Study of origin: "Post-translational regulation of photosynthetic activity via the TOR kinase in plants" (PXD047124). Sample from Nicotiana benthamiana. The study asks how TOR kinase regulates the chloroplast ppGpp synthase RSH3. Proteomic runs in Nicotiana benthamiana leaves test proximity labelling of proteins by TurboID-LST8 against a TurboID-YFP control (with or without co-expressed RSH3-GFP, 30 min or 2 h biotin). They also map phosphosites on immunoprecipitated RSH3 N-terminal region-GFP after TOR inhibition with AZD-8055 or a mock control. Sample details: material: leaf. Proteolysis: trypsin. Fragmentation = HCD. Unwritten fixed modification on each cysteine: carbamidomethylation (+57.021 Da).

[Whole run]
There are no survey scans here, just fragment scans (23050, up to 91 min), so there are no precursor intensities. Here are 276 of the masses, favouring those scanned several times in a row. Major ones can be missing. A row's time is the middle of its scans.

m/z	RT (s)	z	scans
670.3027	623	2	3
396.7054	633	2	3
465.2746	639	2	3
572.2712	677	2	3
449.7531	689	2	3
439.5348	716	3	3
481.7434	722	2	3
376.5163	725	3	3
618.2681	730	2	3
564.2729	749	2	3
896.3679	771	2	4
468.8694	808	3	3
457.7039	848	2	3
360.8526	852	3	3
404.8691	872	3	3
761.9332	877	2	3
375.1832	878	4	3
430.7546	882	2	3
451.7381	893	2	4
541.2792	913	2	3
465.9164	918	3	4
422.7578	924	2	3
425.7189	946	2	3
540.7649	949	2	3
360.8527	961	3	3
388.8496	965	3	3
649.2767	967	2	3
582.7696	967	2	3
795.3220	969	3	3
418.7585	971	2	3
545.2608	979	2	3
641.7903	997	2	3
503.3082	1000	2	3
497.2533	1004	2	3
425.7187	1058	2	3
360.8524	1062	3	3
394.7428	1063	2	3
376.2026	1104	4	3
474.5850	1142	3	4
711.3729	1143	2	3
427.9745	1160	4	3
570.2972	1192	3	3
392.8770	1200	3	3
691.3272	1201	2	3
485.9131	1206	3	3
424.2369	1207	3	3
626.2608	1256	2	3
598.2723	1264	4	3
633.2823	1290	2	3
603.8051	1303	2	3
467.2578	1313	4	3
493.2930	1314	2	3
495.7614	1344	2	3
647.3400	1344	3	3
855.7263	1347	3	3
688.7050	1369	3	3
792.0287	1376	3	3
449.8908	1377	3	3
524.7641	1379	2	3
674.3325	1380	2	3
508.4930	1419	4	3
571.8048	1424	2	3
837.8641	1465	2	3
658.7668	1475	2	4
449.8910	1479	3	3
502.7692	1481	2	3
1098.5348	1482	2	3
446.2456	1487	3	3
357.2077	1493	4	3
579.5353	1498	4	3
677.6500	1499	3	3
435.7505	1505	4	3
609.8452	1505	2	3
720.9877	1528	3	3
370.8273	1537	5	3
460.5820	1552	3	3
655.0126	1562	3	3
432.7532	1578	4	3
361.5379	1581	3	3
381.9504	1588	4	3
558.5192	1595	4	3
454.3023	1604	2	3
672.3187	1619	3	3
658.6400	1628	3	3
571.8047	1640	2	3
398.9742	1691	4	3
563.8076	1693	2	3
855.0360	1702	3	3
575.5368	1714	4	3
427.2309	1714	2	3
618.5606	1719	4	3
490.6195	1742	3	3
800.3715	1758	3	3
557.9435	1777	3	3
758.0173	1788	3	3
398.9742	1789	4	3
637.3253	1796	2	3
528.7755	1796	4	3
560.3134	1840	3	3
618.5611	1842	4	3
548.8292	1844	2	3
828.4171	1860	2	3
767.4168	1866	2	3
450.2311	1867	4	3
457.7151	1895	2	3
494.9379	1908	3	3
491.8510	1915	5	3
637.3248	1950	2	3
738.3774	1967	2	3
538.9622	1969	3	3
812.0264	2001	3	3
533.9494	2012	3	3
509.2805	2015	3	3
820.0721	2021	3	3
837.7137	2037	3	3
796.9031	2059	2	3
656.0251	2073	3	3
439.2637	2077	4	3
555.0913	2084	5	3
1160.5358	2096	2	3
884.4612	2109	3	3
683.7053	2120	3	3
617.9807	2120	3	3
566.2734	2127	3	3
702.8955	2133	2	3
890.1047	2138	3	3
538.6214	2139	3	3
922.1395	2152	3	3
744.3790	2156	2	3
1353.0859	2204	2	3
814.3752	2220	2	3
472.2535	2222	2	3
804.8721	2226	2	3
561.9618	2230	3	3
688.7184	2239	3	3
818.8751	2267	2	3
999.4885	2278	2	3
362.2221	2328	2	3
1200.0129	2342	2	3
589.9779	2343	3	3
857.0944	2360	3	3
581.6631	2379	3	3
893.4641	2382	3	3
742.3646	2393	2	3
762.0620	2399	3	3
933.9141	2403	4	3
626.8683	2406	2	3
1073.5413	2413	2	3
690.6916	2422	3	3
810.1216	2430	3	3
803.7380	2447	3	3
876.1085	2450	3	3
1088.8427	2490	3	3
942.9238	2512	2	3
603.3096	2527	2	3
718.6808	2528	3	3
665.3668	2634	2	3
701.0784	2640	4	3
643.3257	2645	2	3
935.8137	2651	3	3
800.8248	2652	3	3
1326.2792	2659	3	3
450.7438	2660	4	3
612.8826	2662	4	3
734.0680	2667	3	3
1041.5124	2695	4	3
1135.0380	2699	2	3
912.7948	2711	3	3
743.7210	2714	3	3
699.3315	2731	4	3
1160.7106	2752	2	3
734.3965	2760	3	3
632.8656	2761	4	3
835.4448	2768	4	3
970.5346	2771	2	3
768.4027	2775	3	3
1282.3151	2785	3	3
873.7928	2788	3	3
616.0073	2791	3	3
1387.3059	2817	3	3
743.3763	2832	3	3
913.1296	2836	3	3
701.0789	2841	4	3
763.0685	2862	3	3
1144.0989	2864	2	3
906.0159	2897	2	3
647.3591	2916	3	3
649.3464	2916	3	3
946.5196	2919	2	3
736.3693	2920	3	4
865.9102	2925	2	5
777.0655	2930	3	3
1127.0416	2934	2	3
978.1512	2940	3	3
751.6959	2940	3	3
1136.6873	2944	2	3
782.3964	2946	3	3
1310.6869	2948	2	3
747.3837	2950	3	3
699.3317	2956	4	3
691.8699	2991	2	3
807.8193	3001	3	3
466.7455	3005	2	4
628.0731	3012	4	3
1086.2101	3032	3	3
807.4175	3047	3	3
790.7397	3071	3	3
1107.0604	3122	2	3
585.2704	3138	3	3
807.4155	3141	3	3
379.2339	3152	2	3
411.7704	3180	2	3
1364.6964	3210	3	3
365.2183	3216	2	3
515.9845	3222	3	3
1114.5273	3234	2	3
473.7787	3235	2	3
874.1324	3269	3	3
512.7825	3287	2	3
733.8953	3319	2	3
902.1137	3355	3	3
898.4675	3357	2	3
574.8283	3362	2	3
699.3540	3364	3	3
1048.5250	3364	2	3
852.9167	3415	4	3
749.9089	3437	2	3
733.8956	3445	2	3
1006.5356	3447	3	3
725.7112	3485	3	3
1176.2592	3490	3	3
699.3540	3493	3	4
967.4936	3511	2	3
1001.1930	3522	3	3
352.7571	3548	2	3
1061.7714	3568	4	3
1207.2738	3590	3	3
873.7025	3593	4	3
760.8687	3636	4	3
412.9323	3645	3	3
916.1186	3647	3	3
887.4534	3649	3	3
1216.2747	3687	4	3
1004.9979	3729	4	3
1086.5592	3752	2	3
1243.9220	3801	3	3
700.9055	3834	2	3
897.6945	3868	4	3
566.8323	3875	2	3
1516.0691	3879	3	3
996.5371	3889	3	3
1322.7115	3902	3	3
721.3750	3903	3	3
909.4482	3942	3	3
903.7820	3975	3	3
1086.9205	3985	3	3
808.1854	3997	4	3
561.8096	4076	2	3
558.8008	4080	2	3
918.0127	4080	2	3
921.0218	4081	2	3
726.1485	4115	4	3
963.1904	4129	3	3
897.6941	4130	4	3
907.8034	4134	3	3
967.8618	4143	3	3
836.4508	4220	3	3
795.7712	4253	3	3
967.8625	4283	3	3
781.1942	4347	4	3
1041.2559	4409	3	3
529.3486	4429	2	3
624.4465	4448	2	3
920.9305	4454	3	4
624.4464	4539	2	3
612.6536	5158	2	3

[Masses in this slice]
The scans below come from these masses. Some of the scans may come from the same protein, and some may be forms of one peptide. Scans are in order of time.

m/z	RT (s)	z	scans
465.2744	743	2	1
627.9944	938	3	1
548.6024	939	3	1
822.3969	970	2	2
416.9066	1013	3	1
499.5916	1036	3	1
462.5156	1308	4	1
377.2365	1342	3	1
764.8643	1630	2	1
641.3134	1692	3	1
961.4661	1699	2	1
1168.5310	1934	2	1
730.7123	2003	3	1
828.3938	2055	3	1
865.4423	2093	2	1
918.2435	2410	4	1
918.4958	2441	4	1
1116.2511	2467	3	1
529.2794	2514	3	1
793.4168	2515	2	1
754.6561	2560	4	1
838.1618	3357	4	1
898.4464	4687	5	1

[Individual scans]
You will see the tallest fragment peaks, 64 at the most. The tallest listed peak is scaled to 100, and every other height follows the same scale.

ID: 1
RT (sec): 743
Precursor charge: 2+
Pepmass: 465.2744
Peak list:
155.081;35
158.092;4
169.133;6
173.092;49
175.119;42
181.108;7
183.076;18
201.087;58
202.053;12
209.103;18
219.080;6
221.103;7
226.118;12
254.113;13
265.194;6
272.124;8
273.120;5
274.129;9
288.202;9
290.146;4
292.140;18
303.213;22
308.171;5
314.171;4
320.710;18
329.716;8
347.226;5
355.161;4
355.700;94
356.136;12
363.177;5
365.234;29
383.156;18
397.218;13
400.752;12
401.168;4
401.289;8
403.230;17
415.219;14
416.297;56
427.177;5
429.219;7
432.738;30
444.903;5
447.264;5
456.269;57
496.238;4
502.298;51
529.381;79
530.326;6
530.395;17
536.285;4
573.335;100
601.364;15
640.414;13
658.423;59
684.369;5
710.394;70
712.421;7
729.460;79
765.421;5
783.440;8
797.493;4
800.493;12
Annotated peaks: y2+ +RK at 303.213; y3+ +I at 416.297; y4+ +I at 529.381; y4++ at 265.194; y5+ +E at 658.423; y5++ at 329.716; y6+ +A at 729.460; y6++ at 365.234; y7+ +A at 800.493; y7++ at 400.752; b2+ +EA at 201.087; b3+ +A at 272.124; b4+ +E at 401.168; b7+ +IIR at 783.440; y5-H2O+ at 640.414; y5-H2O++ at 320.710; b2-H2O+ at 183.076; b3-H2O+ at 254.113; b4-H2O+ at 383.156; b5-H2O+ at 496.238; b7-H2O+ at 765.421; a2+ at 173.092; prec-H2O++ at 456.269; internal AEI at 314.171
Candidate: EAAEIIRK
ID confidence: 99%
From: Ribulose bisphosphate carboxylase/oxygenase activase 1, chloroplastic (Q40460, Nicotiana tabacum) (or a close relative)
Looks chimeric with: AM(+15.99)HAVIDR, 2+, precursor 464.74. Ions: y1+ at 175.119; b2+ at 219.080; y2+ at 290.146; b3+ at 356.136; y3+ at 403.230; b4+ at 427.177; y4+ at 502.298; y5+ at 573.335; y6+ at 710.394

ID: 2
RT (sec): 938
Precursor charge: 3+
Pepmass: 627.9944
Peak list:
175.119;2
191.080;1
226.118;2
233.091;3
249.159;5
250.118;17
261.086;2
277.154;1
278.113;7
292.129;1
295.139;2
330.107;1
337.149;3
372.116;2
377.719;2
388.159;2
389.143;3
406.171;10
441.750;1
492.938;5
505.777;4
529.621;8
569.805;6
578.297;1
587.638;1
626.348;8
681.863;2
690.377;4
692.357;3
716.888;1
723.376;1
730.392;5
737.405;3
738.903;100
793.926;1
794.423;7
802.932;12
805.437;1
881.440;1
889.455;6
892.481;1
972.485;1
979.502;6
Annotated peaks: y1+ +R at 175.119; y6++ at 377.719; y7++ +Q at 441.750; y8++ +Q at 505.777; y9++ +Q at 569.805; y10++ +L at 626.348; y11++ +Q at 690.377; y12++ +P at 738.903; y12+++ at 492.938; y13++ +Q at 802.932; b2+ +NY at 278.113; b3+ +Q at 406.171; y6-NH3+ at 737.405; y11-NH3++ at 681.863; y12-NH3++ at 730.392; y13-H2O++ at 793.926; y13-NH3++ at 794.423; b2-NH3+ at 261.086; b3-H2O+ at 388.159; b3-NH3+ at 389.143; a2+ at 250.118; internal QP at 226.118; internal YQ at 292.129; internal PQLQQQ at 723.376
Candidate: NYQPQLQQQPPRQTR
ID confidence: 99%
From: Ribonuclease P protein subunit p25-like protein (LOC104232950, A0A1U7WX88, Nicotiana sylvestris)

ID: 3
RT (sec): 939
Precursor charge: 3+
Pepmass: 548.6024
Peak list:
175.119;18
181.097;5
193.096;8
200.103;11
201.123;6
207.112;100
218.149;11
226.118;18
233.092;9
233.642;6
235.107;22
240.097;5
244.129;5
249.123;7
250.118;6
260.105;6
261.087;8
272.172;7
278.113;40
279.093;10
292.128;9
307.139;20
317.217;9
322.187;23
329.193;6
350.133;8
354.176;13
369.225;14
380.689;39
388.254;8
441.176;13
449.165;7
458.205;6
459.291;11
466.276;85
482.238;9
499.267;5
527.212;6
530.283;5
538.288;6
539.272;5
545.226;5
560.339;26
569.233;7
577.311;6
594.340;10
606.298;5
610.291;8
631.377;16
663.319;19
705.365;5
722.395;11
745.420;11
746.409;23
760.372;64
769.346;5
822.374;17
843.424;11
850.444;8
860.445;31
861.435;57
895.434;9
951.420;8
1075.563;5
Annotated peaks: y1+ +R at 175.119; y2+ +P at 272.172; y3+ +P at 369.225; y4+ +P at 466.276; y4++ at 233.642; y5+ +Q at 594.340; y6+ +Q at 722.395; y7+ +Q at 850.444; y9+ +PQ at 1075.563; y9++ at 538.288; b2+ +YN at 278.113; b3+ +Y at 441.176; b4+ +Q at 569.233; y5-NH3+ at 577.311; y6-NH3+ at 705.365; b2-H2O+ at 260.105; b2-NH3+ at 261.087; a2+ at 250.118; internal QPQ at 354.176; internal QPQQ at 482.238; internal PQQQQ at 610.291
Candidate: YNYQPQQQQPPPR
ID confidence: 99%
From: a variant or close relative of Ribonuclease P protein subunit p25-like protein (LOC104232950, A0A1U7WX88, Nicotiana sylvestris)

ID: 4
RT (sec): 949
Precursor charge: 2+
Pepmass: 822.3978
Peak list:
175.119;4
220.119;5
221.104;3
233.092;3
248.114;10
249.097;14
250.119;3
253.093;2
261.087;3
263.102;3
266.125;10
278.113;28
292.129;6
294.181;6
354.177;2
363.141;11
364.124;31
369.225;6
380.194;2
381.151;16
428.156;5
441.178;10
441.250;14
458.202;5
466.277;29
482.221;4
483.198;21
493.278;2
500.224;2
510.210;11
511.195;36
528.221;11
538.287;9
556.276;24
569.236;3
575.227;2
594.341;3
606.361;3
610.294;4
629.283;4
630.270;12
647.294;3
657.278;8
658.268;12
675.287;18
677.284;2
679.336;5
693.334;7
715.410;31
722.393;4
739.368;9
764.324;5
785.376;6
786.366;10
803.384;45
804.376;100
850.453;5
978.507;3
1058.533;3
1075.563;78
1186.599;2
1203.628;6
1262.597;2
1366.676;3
The same neutral mass as scan 3, in a different charge state and at about the same time. The peaks in common include that scan's y1+, y3+, y4+, y5+, y6+, y7+, y9+ and y9++.
Annotated peaks: y1+ +R at 175.119; y3+ +PP at 369.225; y4+ +P at 466.277; y5+ +Q at 594.341; y6+ +Q at 722.393; y7+ +Q at 850.453; y8+ +Q at 978.507; y9+ +P at 1075.563; y9++ at 538.287; y10+ +Q at 1203.628; y11+ +Y at 1366.676; b2+ +YN at 278.113; b3+ +Y at 441.178; b4+ +Q at 569.236; y9-NH3+ at 1058.533; y10-NH3+ at 1186.599; b2-NH3+ at 261.087; a2+ at 250.119; internal QPQ at 354.177; internal PQQQQ at 610.294
Candidate: YNYQPQQQQPPPR
ID confidence: 99%
From: a variant or close relative of Ribonuclease P protein subunit p25-like protein (LOC104232950, A0A1U7WX88, Nicotiana sylvestris)

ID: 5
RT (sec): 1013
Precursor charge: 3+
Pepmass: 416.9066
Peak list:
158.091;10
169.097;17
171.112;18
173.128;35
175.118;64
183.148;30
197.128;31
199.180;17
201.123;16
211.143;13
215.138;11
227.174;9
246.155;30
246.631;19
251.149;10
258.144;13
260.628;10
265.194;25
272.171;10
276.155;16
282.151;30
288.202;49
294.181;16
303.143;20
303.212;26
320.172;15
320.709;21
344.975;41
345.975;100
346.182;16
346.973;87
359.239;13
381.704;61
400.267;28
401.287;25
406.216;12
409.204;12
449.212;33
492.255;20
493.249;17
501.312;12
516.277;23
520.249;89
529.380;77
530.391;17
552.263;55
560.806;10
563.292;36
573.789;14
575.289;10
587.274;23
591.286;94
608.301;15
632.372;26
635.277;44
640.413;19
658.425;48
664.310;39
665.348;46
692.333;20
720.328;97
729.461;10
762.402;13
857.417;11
Compared with scan 1, the neutral mass is about 319.16 Da heavier. Recurring here: scan 1's y2+, y4+, y4++, y5+ and y6+. Moved by the same mass: scan 1's b2+ to 520.249 (b4+ here), b3+ to 591.286 (b5+ here), b4+ to 720.328 (b6+ here).
Annotated peaks: y2+ +RK at 303.212; y4+ +II at 529.380; y4++ at 265.194; y5+ +E at 658.425; y6+ +A at 729.461; b2+ +YR at 320.172; b3+ +E at 449.212; b4+ +A at 520.249; b4++ at 260.628; b5+ +A at 591.286; b6+ +E at 720.328; y5-H2O+ at 640.413; y5-H2O++ at 320.709; b2-NH3+ at 303.143; a4+ at 492.255; a5+ at 563.292; a6+ at 692.333
Candidate: YREAAEIIRK
ID confidence: 99%
From: Ribulose bisphosphate carboxylase/oxygenase activase 1, chloroplastic (Q40460, Nicotiana tabacum) (or a close relative)

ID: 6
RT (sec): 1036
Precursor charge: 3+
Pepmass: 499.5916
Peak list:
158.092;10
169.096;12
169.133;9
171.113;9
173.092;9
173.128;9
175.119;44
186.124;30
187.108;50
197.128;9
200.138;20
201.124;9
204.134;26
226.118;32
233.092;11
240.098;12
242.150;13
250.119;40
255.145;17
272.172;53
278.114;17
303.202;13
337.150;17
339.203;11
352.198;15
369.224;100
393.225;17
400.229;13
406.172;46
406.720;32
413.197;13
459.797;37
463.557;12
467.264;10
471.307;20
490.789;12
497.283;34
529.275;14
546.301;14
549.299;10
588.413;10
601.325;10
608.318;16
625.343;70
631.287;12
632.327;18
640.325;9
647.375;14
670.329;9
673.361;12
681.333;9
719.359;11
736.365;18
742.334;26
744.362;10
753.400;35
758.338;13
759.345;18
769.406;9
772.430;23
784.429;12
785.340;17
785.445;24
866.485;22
Against scan 2, this peptide measures about 385.21 Da lighter. Shared peaks include scan 2's b2+, b3+ and y1+. Moved by the same mass, divided by the ion's charge: scan 2's y12++ to 546.301 (y9++ here).
Annotated peaks: y1+ +R at 175.119; y2+ +P at 272.172; y3+ +P at 369.224; y4+ +Q at 497.283; y5+ +Q at 625.343; y6+ +Q at 753.400; y7+ +L at 866.485; y9++ +PQ at 546.301; b2+ +NY at 278.114; b3+ +Q at 406.172; b5+ +PQ at 631.287; b6+ +L at 744.362; y1-NH3+ at 158.092; y2-NH3+ at 255.145; y3-NH3+ at 352.198; y5-NH3+ at 608.318; a2+ at 250.119; internal QP at 226.118; internal QL at 242.150; internal PQL at 339.203; internal QPQL at 467.264
Candidate: NYQPQLQQQPPR
ID confidence: 99%
From: Ribonuclease P protein subunit p25-like protein (LOC104232950, A0A1U7WX88, Nicotiana sylvestris)

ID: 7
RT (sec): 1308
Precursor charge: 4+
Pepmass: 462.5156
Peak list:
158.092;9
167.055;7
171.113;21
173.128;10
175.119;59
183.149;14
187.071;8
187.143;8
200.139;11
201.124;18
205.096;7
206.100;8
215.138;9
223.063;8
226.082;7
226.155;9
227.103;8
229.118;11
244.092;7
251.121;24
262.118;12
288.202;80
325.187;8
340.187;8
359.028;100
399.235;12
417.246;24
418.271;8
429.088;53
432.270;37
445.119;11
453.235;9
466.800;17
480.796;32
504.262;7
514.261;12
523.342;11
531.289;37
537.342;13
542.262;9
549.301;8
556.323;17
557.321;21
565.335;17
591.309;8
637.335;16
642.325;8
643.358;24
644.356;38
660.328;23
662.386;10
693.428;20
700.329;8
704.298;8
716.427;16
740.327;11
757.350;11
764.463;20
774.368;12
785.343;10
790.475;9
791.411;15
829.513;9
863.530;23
Annotated peaks: y1+ +R at 175.119; y2+ +I at 288.202; y3+ +E at 417.246; y4+ +N at 531.289; y5+ +E at 660.328; y6+ +N at 774.368; y9++ +IPI at 549.301; b2+ +VA at 171.113; b8+ at 863.530; b8++ at 432.270; b9++ +P at 480.796; b10++ +I at 537.342; y1-NH3+ at 158.092; y3-H2O+ at 399.235; y4-NH3+ at 514.261; y5-H2O+ at 642.325; y6-NH3+ at 757.350; internal PIN at 325.187; internal PEI at 340.187; internal PKPEI at 565.335; internal PKPEIP at 662.386
Candidate: VAKPKPEIPINENEIR
ID confidence: 99%
From: a variant or close relative of Ribonuclease P protein subunit p25-like protein (LOC104232950, A0A1U7WX88, Nicotiana sylvestris)

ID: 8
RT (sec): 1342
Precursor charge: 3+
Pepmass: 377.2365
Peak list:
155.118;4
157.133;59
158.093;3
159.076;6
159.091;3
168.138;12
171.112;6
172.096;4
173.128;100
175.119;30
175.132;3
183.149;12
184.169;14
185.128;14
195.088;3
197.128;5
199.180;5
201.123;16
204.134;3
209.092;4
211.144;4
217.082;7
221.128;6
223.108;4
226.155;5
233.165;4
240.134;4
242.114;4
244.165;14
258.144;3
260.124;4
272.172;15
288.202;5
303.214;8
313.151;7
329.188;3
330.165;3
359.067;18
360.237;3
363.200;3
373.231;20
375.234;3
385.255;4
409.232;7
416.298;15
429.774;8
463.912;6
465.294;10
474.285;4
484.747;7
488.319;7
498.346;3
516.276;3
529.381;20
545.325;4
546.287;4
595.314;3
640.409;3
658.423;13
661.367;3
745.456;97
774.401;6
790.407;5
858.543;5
Annotated peaks: y1+ +R at 175.119; y2+ +K at 303.214; y3+ +I at 416.298; y4+ +I at 529.381; y5+ +E at 658.423; y6+ +S at 745.456; y6++ at 373.231; y7+ +I at 858.543; y7++ at 429.774; y8++ +A at 465.294; b2+ +TV at 201.123; y1-NH3+ at 158.093; y5-H2O+ at 640.409; a2+ at 173.128; a3+ at 244.165; internal AI-CO at 157.133; internal VA at 171.112; internal AI at 185.128; internal SE at 217.082; internal ISE at 330.165
Candidate: TVAISEIIKR
ID confidence: 99%
From: Ribonuclease P protein subunit p25-like protein (LOC104232950, A0A1U7WX88, Nicotiana sylvestris)

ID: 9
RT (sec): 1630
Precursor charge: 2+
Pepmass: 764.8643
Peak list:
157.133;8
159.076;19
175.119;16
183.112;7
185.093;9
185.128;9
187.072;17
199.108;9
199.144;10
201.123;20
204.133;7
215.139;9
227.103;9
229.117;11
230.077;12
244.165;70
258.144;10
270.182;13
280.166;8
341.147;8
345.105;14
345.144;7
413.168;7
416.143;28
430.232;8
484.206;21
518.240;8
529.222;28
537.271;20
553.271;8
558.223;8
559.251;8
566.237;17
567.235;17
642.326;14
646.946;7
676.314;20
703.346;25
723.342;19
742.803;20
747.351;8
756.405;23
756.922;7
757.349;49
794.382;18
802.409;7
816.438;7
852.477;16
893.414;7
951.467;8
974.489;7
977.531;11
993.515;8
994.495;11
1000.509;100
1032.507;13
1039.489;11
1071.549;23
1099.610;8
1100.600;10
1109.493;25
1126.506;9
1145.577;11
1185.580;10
Annotated peaks: y2+ +PK at 244.165; y4+ +AD at 430.232; y6+ +SW at 703.346; y7+ +V at 802.409; y9+ +PT at 1000.509; y10+ +A at 1071.549; y11+ +N at 1185.580; b2+ +LD at 229.117; b5+ +DNA at 529.222; a2+ at 201.123; internal DDN at 345.105; internal DDNA at 416.143; internal PTVSWA at 642.326
Candidate: LDDNAPTVSWADPK
ID confidence: 99%
From: Heterogeneous nuclear ribonucleoprotein R (LOC104245871, A0A1U7YM09, Nicotiana sylvestris)

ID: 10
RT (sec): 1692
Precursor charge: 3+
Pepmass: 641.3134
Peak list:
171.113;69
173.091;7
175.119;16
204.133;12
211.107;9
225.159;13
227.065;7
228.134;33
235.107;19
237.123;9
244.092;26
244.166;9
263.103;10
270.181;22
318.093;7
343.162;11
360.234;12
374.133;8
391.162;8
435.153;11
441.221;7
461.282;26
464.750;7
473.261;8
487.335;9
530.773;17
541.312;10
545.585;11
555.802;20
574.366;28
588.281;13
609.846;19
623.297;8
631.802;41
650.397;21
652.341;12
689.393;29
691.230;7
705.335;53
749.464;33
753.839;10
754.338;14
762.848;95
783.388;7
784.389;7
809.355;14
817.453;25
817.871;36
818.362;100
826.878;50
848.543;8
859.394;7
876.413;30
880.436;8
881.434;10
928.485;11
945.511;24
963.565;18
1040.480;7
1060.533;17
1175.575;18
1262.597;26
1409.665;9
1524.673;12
Annotated peaks: y2+ +GK at 204.133; y3+ +R at 360.234; y4+ +T at 461.282; y5+ +I at 574.366; y6+ +D at 689.393; y7+ +Q at 817.453; y8+ +Q at 945.511; y8++ at 473.261; y9+ +D at 1060.533; y9++ at 530.773; y10++ +D at 588.281; y11+ +S at 1262.597; y11++ at 631.802; y12+ +F at 1409.665; y12++ at 705.335; y13++ +D at 762.848; y14++ +Q at 826.878; y15++ +V at 876.413; b2+ +GL at 171.113; b3+ +V at 270.181; y8-NH3+ at 928.485; y8-NH3++ at 464.750; y13-H2O++ at 753.839; y13-NH3++ at 754.338; y14-H2O++ at 817.871; y14-NH3++ at 818.362; internal VQ at 228.134; internal FS at 235.107; internal QD at 244.092; internal DF at 263.103; internal SDD at 318.093; internal VQD at 343.162; internal QDF at 391.162
Candidate: GLVQDFSDDQQDITRGK
ID confidence: 99%
From: Ribulose bisphosphate carboxylase/oxygenase activase 1, chloroplastic (Q40460, Nicotiana tabacum)

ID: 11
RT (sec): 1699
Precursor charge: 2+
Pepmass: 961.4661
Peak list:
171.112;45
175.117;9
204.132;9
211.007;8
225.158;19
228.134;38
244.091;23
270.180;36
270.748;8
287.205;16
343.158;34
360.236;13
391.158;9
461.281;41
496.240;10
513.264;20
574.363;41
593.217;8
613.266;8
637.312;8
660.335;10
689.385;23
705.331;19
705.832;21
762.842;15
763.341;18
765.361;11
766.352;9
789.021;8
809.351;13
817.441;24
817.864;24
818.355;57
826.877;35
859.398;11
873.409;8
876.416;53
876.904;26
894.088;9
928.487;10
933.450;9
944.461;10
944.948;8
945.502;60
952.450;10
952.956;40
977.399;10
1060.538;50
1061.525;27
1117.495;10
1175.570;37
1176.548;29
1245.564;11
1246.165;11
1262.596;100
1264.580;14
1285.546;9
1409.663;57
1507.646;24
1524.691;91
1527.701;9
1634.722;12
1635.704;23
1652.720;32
Same neutral mass as scan 10, in a different charge state and at about the same time. Shared peaks include that scan's y8+, y9+, y11+, y12+, y12++, y13++, y14++ and y15++.
Annotated peaks: y2+ +GK at 204.132; y3+ +R at 360.236; y4+ +T at 461.281; y5+ +I at 574.363; y6+ +D at 689.385; y7+ +Q at 817.441; y8+ +Q at 945.502; y9+ +D at 1060.538; y10+ +D at 1175.570; y11+ +S at 1262.596; y12+ +F at 1409.663; y12++ at 705.331; y13+ +D at 1524.691; y13++ at 762.842; y14+ +Q at 1652.720; y14++ at 826.877; y15++ +V at 876.416; b2+ +GL at 171.112; b3+ +V at 270.180; b5+ +QD at 513.264; b6+ +F at 660.335; y8-NH3+ at 928.487; y11-NH3+ at 1245.564; y13-NH3+ at 1507.646; y14-H2O+ at 1634.722; y14-NH3+ at 1635.704; y14-H2O++ at 817.864; y14-NH3++ at 818.355; b5-NH3+ at 496.240; prec-H2O++ at 952.450; prec-NH3++ at 952.956; internal VQ at 228.134; internal QD at 244.091; internal VQD at 343.158; internal QDF at 391.158; y12++ isotope at 705.832; y13++ isotope at 763.341
Candidate: GLVQDFSDDQQDITRGK
ID confidence: 99%
From: Ribulose bisphosphate carboxylase/oxygenase activase 1, chloroplastic (Q40460, Nicotiana tabacum)

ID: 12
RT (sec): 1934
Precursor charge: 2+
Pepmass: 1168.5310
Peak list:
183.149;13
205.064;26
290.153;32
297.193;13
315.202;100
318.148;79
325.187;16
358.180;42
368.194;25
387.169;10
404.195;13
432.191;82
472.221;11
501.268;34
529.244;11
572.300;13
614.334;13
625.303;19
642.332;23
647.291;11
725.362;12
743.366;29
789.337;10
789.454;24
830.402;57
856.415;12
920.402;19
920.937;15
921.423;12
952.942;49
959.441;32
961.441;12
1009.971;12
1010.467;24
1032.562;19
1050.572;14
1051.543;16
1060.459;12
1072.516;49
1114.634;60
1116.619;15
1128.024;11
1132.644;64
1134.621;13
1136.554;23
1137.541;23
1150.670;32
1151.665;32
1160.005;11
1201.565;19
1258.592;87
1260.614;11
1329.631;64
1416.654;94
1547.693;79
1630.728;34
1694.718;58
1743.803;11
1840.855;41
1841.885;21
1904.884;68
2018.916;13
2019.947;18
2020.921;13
Annotated peaks: y3+ +PAK at 315.202; y5+ +GE at 501.268; y6+ +A at 572.300; y8+ +GN at 743.366; y9+ +S at 830.402; y10+ +E at 959.441; y11+ +L at 1072.516; y12+ +E at 1201.565; y13+ +G at 1258.592; y14+ +A at 1329.631; y15+ +S at 1416.654; y16+ +M at 1547.693; y17+ +M(+15.99) at 1694.718; y19+ +PI at 1904.884; y19++ at 952.942; y20+ +N at 2018.916; y20++ at 1009.971; b2+ +M(+15.99)G at 205.064; b3+ +I at 318.148; b4+ +N at 432.191; b5+ +P at 529.244; b6+ +I at 642.332; b8+ +M(+15.99)M at 920.402; y3-H2O+ at 297.193; y8-H2O+ at 725.362; y17-CH4SO+ at 1630.728; y19-CH4SO++ at 920.937; b4-CH4SO+ at 368.194; b6-NH3+ at 625.303; b10-H2O+ at 1060.459; a3+ at 290.153; a4+ at 404.195; a6+ at 614.334; prec-NH3++ at 1160.005; internal INP at 325.187; internal PIM(+15.99) at 358.180; internal NPIM(+15.99) at 472.221; internal PIM(+15.99)MSA at 647.291; y20++ isotope at 1010.467
Candidate: M(+15.99)GINPIM(+15.99)MSAGELESGNAGEPAK
ID confidence: 90%
Could also be: M(+15.99)GINPIMM(+15.99)SAGELESGNAGEPAK (5%)
From: Ribulose bisphosphate carboxylase/oxygenase activase 1, chloroplastic (Q40460, Nicotiana tabacum) (or a close relative)

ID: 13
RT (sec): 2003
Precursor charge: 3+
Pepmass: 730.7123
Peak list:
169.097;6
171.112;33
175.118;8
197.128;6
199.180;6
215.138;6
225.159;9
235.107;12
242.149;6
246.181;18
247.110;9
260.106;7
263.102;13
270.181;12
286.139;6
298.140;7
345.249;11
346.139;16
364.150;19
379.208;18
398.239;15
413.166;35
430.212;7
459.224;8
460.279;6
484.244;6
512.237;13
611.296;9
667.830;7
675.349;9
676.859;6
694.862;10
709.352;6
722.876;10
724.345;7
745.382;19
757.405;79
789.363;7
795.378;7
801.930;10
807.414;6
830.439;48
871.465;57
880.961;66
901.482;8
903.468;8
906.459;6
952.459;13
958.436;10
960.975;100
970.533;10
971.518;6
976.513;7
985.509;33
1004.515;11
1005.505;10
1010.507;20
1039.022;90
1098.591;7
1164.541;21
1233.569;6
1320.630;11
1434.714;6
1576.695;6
Annotated peaks: y2+ +VK at 246.181; y3+ +V at 345.249; y4+ +D at 460.279; y7+ +PAE at 757.405; y7++ at 379.208; y13++ at 745.382; y14++ +I at 801.930; y15++ +G at 830.439; y16++ +T at 880.961; y17++ +C at 960.975; y18++ +V at 1010.507; y19++ +G at 1039.022; b2+ +IG at 171.112; b3+ +V at 270.181; b4+ +C at 430.212; b12++ at 667.830; y17-NH3++ at 952.459; internal PA at 169.097; internal VP at 197.128; internal VC at 260.106; internal PAE at 298.140; internal PAED at 413.166; internal PAEDV at 512.237
Candidate: IGVCTGIFRTDNVPAEDVVK
ID confidence: 99%
From: Ribulose bisphosphate carboxylase/oxygenase activase 1, chloroplastic (Q40460, Nicotiana tabacum)

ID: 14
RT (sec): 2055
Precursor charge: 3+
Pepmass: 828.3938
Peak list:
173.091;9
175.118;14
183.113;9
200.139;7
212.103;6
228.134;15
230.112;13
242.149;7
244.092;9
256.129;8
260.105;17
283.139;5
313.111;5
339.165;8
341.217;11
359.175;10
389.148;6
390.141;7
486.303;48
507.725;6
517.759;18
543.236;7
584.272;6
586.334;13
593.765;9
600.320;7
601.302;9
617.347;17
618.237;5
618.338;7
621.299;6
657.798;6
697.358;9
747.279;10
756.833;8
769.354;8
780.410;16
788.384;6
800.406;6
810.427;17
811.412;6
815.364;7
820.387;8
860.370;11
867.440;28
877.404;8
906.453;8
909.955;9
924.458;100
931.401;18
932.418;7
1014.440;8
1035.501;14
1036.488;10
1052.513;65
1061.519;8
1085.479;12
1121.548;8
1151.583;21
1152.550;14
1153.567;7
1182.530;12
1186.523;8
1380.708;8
Annotated peaks: y1+ +R at 175.118; y4+ +PIT at 486.303; y5+ +M at 617.347; y6+ +Y at 780.410; y7+ +S at 867.440; y8+ +G at 924.458; y9+ +Q at 1052.513; y10+ +V at 1151.583; y12+ +TQ at 1380.708; b3+ +AGD at 244.092; b7+ at 618.237; b8+ +E at 747.279; b9+ +L at 860.370; b10+ +A at 931.401; y5-NH3+ at 600.320; y8-H2O+ at 906.453; y9-NH3+ at 1035.501; y9-H2O++ at 517.759; b4-H2O+ at 313.111; b11-H2O+ at 1014.440; b12-H2O+ at 1085.479; b13-H2O+ at 1186.523; internal AT at 173.091; internal QV-CO at 200.139; internal TQ-H2O at 212.103; internal QV at 228.134; internal TQ at 230.112
Candidate: AGDSSAEELATATQVQGSYMPITR
ID confidence: 99%
From: 60S ribosomal protein L13 (LOC107822051, A0A1S4CSN1, Nicotiana tabacum)

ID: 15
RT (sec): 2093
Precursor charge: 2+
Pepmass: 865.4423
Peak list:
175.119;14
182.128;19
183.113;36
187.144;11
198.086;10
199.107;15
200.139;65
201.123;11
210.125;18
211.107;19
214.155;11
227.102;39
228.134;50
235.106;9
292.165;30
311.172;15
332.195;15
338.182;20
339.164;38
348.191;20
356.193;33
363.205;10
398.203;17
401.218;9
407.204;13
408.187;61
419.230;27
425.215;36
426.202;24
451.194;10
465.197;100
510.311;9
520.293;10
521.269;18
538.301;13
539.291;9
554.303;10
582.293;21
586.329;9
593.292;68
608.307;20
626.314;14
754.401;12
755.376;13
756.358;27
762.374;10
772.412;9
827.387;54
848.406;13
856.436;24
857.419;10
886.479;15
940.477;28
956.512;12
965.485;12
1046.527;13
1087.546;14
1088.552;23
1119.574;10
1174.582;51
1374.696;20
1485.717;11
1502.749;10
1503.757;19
Annotated peaks: -
Candidate: unknown

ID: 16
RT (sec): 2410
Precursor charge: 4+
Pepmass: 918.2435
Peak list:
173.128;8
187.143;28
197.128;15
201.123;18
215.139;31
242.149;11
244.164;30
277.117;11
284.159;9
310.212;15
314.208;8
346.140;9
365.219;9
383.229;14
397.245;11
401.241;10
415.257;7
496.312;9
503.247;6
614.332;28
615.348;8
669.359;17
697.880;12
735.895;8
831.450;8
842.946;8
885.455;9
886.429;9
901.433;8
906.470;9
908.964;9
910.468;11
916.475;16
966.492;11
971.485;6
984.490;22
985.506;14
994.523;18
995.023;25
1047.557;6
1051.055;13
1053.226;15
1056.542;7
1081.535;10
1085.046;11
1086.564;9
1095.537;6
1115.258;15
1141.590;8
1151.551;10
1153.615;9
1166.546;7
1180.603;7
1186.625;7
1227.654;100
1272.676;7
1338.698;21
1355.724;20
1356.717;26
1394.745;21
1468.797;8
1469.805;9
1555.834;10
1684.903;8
Annotated peaks: y2+ +PK at 244.164; y12+ at 1227.654; y12++ at 614.332; y13+ +Q at 1355.724; y14+ +I at 1468.797; y15+ +S at 1555.834; y16+ +E at 1684.903; y16++ at 842.946; y17++ +F at 916.475; y19++ +GV at 994.523; y20++ +I at 1051.055; y26++ at 1356.717; b2+ +IT at 215.139; b4+ +LS at 415.257; b14++ at 735.895; y13-NH3+ at 1338.698; y13-H2O++ at 669.359; y19-H2O++ at 985.506; b2-H2O+ at 197.128; b3-H2O+ at 310.212; b4-H2O+ at 397.245; b5-H2O+ at 496.312; a2+ at 187.143; internal LS-CO at 173.128; internal LS at 201.123; internal IQ at 242.149; internal FE at 277.117; internal TLSV at 401.241; y19++ isotope at 995.023; y14+ isotope at 1469.805
Candidate: ITLSVTQSKPQTGEVIGVFESIQPSDTDLGAKVPK
ID confidence: 90%
From: a variant or close relative of Oxygen-evolving enhancer protein 1, chloroplastic (PSBO, Q40459, Nicotiana tabacum)

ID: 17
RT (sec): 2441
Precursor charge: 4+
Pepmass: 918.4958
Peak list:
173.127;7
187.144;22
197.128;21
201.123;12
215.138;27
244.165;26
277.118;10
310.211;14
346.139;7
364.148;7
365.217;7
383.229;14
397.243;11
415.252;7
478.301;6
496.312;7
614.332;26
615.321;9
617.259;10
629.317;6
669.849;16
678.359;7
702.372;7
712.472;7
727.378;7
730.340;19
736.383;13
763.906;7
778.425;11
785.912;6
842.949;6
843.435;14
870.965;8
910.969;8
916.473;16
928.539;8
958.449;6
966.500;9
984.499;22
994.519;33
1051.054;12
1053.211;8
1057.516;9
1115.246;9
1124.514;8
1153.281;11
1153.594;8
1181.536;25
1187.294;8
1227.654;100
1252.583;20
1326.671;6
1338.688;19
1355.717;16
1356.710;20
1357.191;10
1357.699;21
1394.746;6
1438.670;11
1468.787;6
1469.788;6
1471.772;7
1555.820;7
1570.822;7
Annotated peaks: y2+ +PK at 244.165; y7+ at 712.472; y9+ +TD at 928.539; y12+ +PSD at 1227.654; y12++ at 614.332; y13+ +Q at 1355.717; y13++ at 678.359; y14+ +I at 1468.787; y15+ +S at 1555.820; y15++ at 778.425; y16++ +E at 842.949; y17++ +F at 916.473; y19++ +GV at 994.519; y20++ +I at 1051.054; y26++ at 1357.191; y30+++ at 1053.211; y32+++ +SV at 1115.246; b2+ +IT at 215.138; b4+ +LS at 415.252; b14+ at 1471.772; b14++ at 736.383; b15+ +V at 1570.822; b15++ at 785.912; b17++ +IG at 870.965; y13-NH3+ at 1338.688; y13-NH3++ at 669.849; b2-H2O+ at 197.128; b3-H2O+ at 310.211; b4-H2O+ at 397.243; b5-H2O+ at 496.312; b14-H2O++ at 727.378; a2+ at 187.144; internal LS-CO at 173.127; internal LS at 201.123; internal FE at 277.118; internal FES-H2O at 346.139; internal FES at 364.148; y13+ isotope at 1356.710; y26++ isotope at 1357.699; y14+ isotope at 1469.788
Candidate: ITLSVTQSKPETGEVIGVFESIQPSDTDLGAKVPK
ID confidence: 90%
From: Oxygen-evolving enhancer protein 1, chloroplastic (PSBO, Q40459, Nicotiana tabacum)

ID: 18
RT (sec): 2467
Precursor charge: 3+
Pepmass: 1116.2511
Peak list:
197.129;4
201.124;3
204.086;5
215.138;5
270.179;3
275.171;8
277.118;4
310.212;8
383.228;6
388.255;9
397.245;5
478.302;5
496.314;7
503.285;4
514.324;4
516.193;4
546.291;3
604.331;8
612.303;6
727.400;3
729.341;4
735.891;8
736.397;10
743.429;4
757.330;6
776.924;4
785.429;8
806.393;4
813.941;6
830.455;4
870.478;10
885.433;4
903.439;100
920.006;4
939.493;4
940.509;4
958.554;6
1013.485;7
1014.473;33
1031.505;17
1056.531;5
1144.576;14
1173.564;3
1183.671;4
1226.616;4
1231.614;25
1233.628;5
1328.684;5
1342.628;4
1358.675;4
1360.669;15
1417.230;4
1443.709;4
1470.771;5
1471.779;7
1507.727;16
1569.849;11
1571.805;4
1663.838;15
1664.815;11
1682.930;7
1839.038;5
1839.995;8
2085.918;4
Annotated peaks: y3+ +GAK at 275.171; y4+ +L at 388.255; y5+ +D at 503.285; y6+ +T at 604.331; y8+ +SD at 806.393; y9+ +P at 903.439; y10+ +Q at 1031.505; y11+ +I at 1144.576; y12+ +S at 1231.614; y13+ +E at 1360.669; y14+ +F at 1507.727; y16+ +GV at 1663.838; b2+ +IT at 215.138; b5+ +LSV at 514.324; b7+ +TQ at 743.429; b8+ +S at 830.455; b9+ +K at 958.554; b11+ +PQ at 1183.671; b14+ +TGE at 1470.771; b14++ at 735.891; b15+ +V at 1569.849; b15++ at 785.429; b16+ +I at 1682.930; b17++ +G at 870.478; b18+ +V at 1839.038; b18++ at 920.006; y2-NH3+ at 201.124; y9-H2O+ at 885.433; y10-H2O+ at 1013.485; y10-NH3+ at 1014.473; y13-H2O+ at 1342.628; b2-H2O+ at 197.129; b3-H2O+ at 310.212; b4-H2O+ at 397.245; b5-H2O+ at 496.314; b15-NH3++ at 776.924; internal VIG at 270.179; internal FE at 277.118; internal PSDTD at 516.193; internal PQTGEV at 612.303; b14++ isotope at 736.397; b14+ isotope at 1471.779
Candidate: ITLSVTQSKPQTGEVIGVFESIQPSDTDLGAK as its M+1 isotope
ID confidence: 90%
From: a variant or close relative of Oxygen-evolving enhancer protein 1, chloroplastic (PSBO, Q40459, Nicotiana tabacum)

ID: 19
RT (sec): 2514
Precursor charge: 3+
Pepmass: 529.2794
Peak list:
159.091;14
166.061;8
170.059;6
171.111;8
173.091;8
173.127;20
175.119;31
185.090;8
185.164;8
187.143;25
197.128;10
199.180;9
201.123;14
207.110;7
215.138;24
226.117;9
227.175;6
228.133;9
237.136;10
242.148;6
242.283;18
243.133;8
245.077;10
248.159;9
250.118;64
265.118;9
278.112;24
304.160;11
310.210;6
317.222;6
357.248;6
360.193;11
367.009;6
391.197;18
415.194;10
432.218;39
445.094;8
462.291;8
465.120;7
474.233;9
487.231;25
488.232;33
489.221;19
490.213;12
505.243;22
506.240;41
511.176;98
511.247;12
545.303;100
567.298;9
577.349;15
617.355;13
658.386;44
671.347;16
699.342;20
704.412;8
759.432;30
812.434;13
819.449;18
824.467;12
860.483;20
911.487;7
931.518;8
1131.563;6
Annotated peaks: y1+ +R at 175.119; y2+ +E at 304.160; y3+ +Q at 432.218; y4+ +L at 545.303; y5+ +L at 658.386; y6+ +T at 759.432; y7+ +T at 860.483; y8+ +A at 931.518; b2+ +NY at 278.112; b3+ +I at 391.197; y3-NH3+ at 415.194; b4-H2O+ at 474.233; a2+ at 250.118
Candidate: NYITYATTLLQER
ID confidence: 99%
From: Ribonuclease P protein subunit p25-like protein (LOC104232950, A0A1U7WX88, Nicotiana sylvestris)

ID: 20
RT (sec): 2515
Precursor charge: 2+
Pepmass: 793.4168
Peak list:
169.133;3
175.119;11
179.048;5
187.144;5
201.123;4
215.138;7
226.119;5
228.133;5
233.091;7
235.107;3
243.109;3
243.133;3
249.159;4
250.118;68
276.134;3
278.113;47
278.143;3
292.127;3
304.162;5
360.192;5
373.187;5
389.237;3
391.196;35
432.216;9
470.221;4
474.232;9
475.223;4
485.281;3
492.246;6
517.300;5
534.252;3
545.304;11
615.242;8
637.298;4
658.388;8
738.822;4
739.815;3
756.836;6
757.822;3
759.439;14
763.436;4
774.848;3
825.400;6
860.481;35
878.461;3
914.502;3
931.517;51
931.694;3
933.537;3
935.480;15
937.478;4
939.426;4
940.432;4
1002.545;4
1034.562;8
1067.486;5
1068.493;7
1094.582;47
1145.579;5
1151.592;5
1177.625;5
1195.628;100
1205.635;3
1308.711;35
Same neutral mass as scan 19, at another charge and at about the same time. Shared peaks include that scan's y1+, y2+, y3+, y4+, y5+, y6+, y7+ and y8+.
Annotated peaks: y1+ +R at 175.119; y2+ +E at 304.162; y3+ +Q at 432.216; y4+ +L at 545.304; y5+ +L at 658.388; y6+ +T at 759.439; y7+ +T at 860.481; y8+ +A at 931.517; y9+ +Y at 1094.582; y10+ +T at 1195.628; y11+ +I at 1308.711; b2+ +NY at 278.113; b3+ +I at 391.196; b4+ +T at 492.246; y10-H2O+ at 1177.625; b3-H2O+ at 373.187; b4-H2O+ at 474.232; b4-NH3+ at 475.223; b5-H2O+ at 637.298; a2+ at 250.118; internal IT-CO at 187.144; internal IT at 215.138; internal YA at 235.107
Candidate: NYITYATTLLQER
ID confidence: 99%
From: Ribonuclease P protein subunit p25-like protein (LOC104232950, A0A1U7WX88, Nicotiana sylvestris)
Looks chimeric with: YQAHDPLNQFQVGDFVQLEK, 3+, precursor 792.72. Ions: b2+ at 292.127; y3+ at 389.237; y4+ at 517.300; y6+ at 763.436; y7+ at 878.461; y8+ at 935.480; b8+ at 939.426; b9+ at 1067.486

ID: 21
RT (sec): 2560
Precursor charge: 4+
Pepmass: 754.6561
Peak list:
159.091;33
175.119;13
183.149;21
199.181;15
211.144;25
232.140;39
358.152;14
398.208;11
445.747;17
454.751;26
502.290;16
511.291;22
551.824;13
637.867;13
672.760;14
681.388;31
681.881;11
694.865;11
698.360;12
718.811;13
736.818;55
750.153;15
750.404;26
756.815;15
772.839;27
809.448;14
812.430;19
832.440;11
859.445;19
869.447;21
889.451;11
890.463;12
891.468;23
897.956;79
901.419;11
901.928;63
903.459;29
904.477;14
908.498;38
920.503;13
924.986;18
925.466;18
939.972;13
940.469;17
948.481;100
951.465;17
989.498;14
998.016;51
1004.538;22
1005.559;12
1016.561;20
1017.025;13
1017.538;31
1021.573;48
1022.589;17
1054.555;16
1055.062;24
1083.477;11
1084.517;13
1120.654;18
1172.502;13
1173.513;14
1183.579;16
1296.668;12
Annotated peaks: y1+ +R at 175.119; y2+ +G at 232.140; y11++ at 637.867; y12++ +S at 681.388; y14++ +DF at 812.430; y15++ +N at 869.447; y16++ +G at 897.956; y17++ +T at 948.481; y18++ +V at 998.016; y19++ +I at 1054.555; b6+ at 698.360; b7++ +P at 398.208; b8+ +I at 908.498; b8++ at 454.751; b9+ +I at 1021.573; b9++ at 511.291; b10+ +V at 1120.654; y7-NH3+ at 809.448; y16-NH3++ at 889.451; y17-NH3++ at 939.972; y18-NH3++ at 989.498; b8-NH3+ at 891.468; b8-H2O++ at 445.747; b9-NH3+ at 1004.538; b9-H2O++ at 502.290; b10-H2O++ at 551.824; prec-H2O++++ at 750.153; prec-NH3++++ at 750.404; internal PI-CO at 183.149; internal PI at 211.144; y17-NH3++ isotope at 940.469; y19++ isotope at 1055.062
Candidate: QENARVPIIVTGNDFSTLYAPLIRDGR
ID confidence: 90%
From: Ribulose bisphosphate carboxylase/oxygenase activase 1, chloroplastic (Q40460, Nicotiana tabacum) (or a close relative)

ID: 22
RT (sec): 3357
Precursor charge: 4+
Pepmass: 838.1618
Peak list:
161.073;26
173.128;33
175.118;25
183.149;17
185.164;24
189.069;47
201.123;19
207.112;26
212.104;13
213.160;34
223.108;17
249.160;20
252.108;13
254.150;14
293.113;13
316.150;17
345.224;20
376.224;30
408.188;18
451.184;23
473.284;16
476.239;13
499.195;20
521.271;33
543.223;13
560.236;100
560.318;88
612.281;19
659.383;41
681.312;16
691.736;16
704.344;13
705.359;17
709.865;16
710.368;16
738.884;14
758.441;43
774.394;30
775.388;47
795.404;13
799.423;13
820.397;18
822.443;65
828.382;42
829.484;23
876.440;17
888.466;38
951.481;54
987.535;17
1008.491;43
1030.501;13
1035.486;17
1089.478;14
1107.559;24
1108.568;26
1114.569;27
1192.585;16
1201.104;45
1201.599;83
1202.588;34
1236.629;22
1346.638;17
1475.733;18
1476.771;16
Annotated peaks: y1+ +R at 175.118; y3+ +GL at 345.224; y4+ +Q at 473.284; y5+ +S at 560.318; y6+ +V at 659.383; y7+ +Y at 822.443; y8+ +E at 951.481; y8++ at 476.239; y9+ +Y at 1114.569; y10+ +S at 1201.599; y22++ at 1201.104; y23++ +A at 1236.629; b2+ +GM at 189.069; y22-NH3++ at 1192.585; a2+ at 161.073; internal DSL at 316.150
Candidate: GMVDSLFQAPTGTGTHHAVLQSYEYVSQGLR
ID confidence: 90%
From: Ribulose bisphosphate carboxylase/oxygenase activase 1, chloroplastic (Q40460, Nicotiana tabacum) (or a close relative)
Looks chimeric with: VLYLGAASGTTVSHVSDLVGPGGVVYAVEFSHR, 4+, precursor 836.94. Ions: b2+ at 213.160; b3+ at 376.224; y6+ at 774.394; y8+ at 1008.491; y9+ at 1107.559

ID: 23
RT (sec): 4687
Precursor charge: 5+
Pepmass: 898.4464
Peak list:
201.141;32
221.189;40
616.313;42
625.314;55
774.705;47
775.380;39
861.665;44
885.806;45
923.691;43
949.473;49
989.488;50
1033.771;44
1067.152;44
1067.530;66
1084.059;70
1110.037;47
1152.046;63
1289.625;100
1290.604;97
Annotated peaks: -
Candidate: no peptide assigned

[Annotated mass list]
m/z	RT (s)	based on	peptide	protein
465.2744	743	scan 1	EAAEIIRK	Ribulose bisphosphate carboxylase/oxygenase activase 1, chloroplastic (Q40460) (or a close relative)
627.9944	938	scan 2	NYQPQLQQQPPRQTR	Ribonuclease P protein subunit p25-like protein (A0A1U7WX88)
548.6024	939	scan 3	YNYQPQQQQPPPR	a variant or close relative of Ribonuclease P protein subunit p25-like protein (A0A1U7WX88)
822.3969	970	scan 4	YNYQPQQQQPPPR	a variant or close relative of Ribonuclease P protein subunit p25-like protein (A0A1U7WX88)
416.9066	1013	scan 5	YREAAEIIRK	Ribulose bisphosphate carboxylase/oxygenase activase 1, chloroplastic (Q40460) (or a close relative)
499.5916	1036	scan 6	NYQPQLQQQPPR	Ribonuclease P protein subunit p25-like protein (A0A1U7WX88)
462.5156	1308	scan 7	VAKPKPEIPINENEIR	a variant or close relative of Ribonuclease P protein subunit p25-like protein (A0A1U7WX88)
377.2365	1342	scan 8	TVAISEIIKR	Ribonuclease P protein subunit p25-like protein (A0A1U7WX88)
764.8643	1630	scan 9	LDDNAPTVSWADPK	Heterogeneous nuclear ribonucleoprotein R (A0A1U7YM09)
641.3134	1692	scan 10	GLVQDFSDDQQDITRGK	Ribulose bisphosphate carboxylase/oxygenase activase 1, chloroplastic (Q40460)
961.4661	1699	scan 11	GLVQDFSDDQQDITRGK	Ribulose bisphosphate carboxylase/oxygenase activase 1, chloroplastic (Q40460)
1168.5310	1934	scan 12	M(+15.99)GINPIM(+15.99)MSAGELESGNAGEPAK (site uncertain)	Ribulose bisphosphate carboxylase/oxygenase activase 1, chloroplastic (Q40460) (or a close relative)
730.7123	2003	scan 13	IGVCTGIFRTDNVPAEDVVK	Ribulose bisphosphate carboxylase/oxygenase activase 1, chloroplastic (Q40460)
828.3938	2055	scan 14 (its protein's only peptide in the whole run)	AGDSSAEELATATQVQGSYMPITR	60S ribosomal protein L13 (A0A1S4CSN1) (rests on one peptide)
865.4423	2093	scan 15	unassigned	-
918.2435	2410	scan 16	ITLSVTQSKPQTGEVIGVFESIQPSDTDLGAKVPK	a variant or close relative of PSBO
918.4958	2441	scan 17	ITLSVTQSKPETGEVIGVFESIQPSDTDLGAKVPK	PSBO
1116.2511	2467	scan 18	ITLSVTQSKPQTGEVIGVFESIQPSDTDLGAK as its M+1 isotope	a variant or close relative of PSBO
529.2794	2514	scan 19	NYITYATTLLQER	Ribonuclease P protein subunit p25-like protein (A0A1U7WX88)
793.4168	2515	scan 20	NYITYATTLLQER	Ribonuclease P protein subunit p25-like protein (A0A1U7WX88)
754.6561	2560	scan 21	QENARVPIIVTGNDFSTLYAPLIRDGR	Ribulose bisphosphate carboxylase/oxygenase activase 1, chloroplastic (Q40460) (or a close relative)
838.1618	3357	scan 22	GMVDSLFQAPTGTGTHHAVLQSYEYVSQGLR	Ribulose bisphosphate carboxylase/oxygenase activase 1, chloroplastic (Q40460) (or a close relative)
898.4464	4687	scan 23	unassigned	-

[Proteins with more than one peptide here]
- Scans 1, 5, 10, 11, 12, 13, 21 and 22: 7 peptides of Ribulose bisphosphate carboxylase/oxygenase activase 1, chloroplastic (Q40460, Nicotiana tabacum). These scans cover residues 77-124, 186-208, 214-223, 277-303 and 317-336 of its 442 residues. 5 of the peptides could also come from a close relative.
- Scans 2, 3, 4, 6, 7, 8, 19 and 20: 6 peptides of Ribonuclease P protein subunit p25-like protein (LOC104232950, A0A1U7WX88, Nicotiana sylvestris) or of its close relatives.
- Scans 16, 17 and 18: 3 peptides of Oxygen-evolving enhancer protein 1, chloroplastic (PSBO, Q40459, Nicotiana tabacum) or of its close relatives.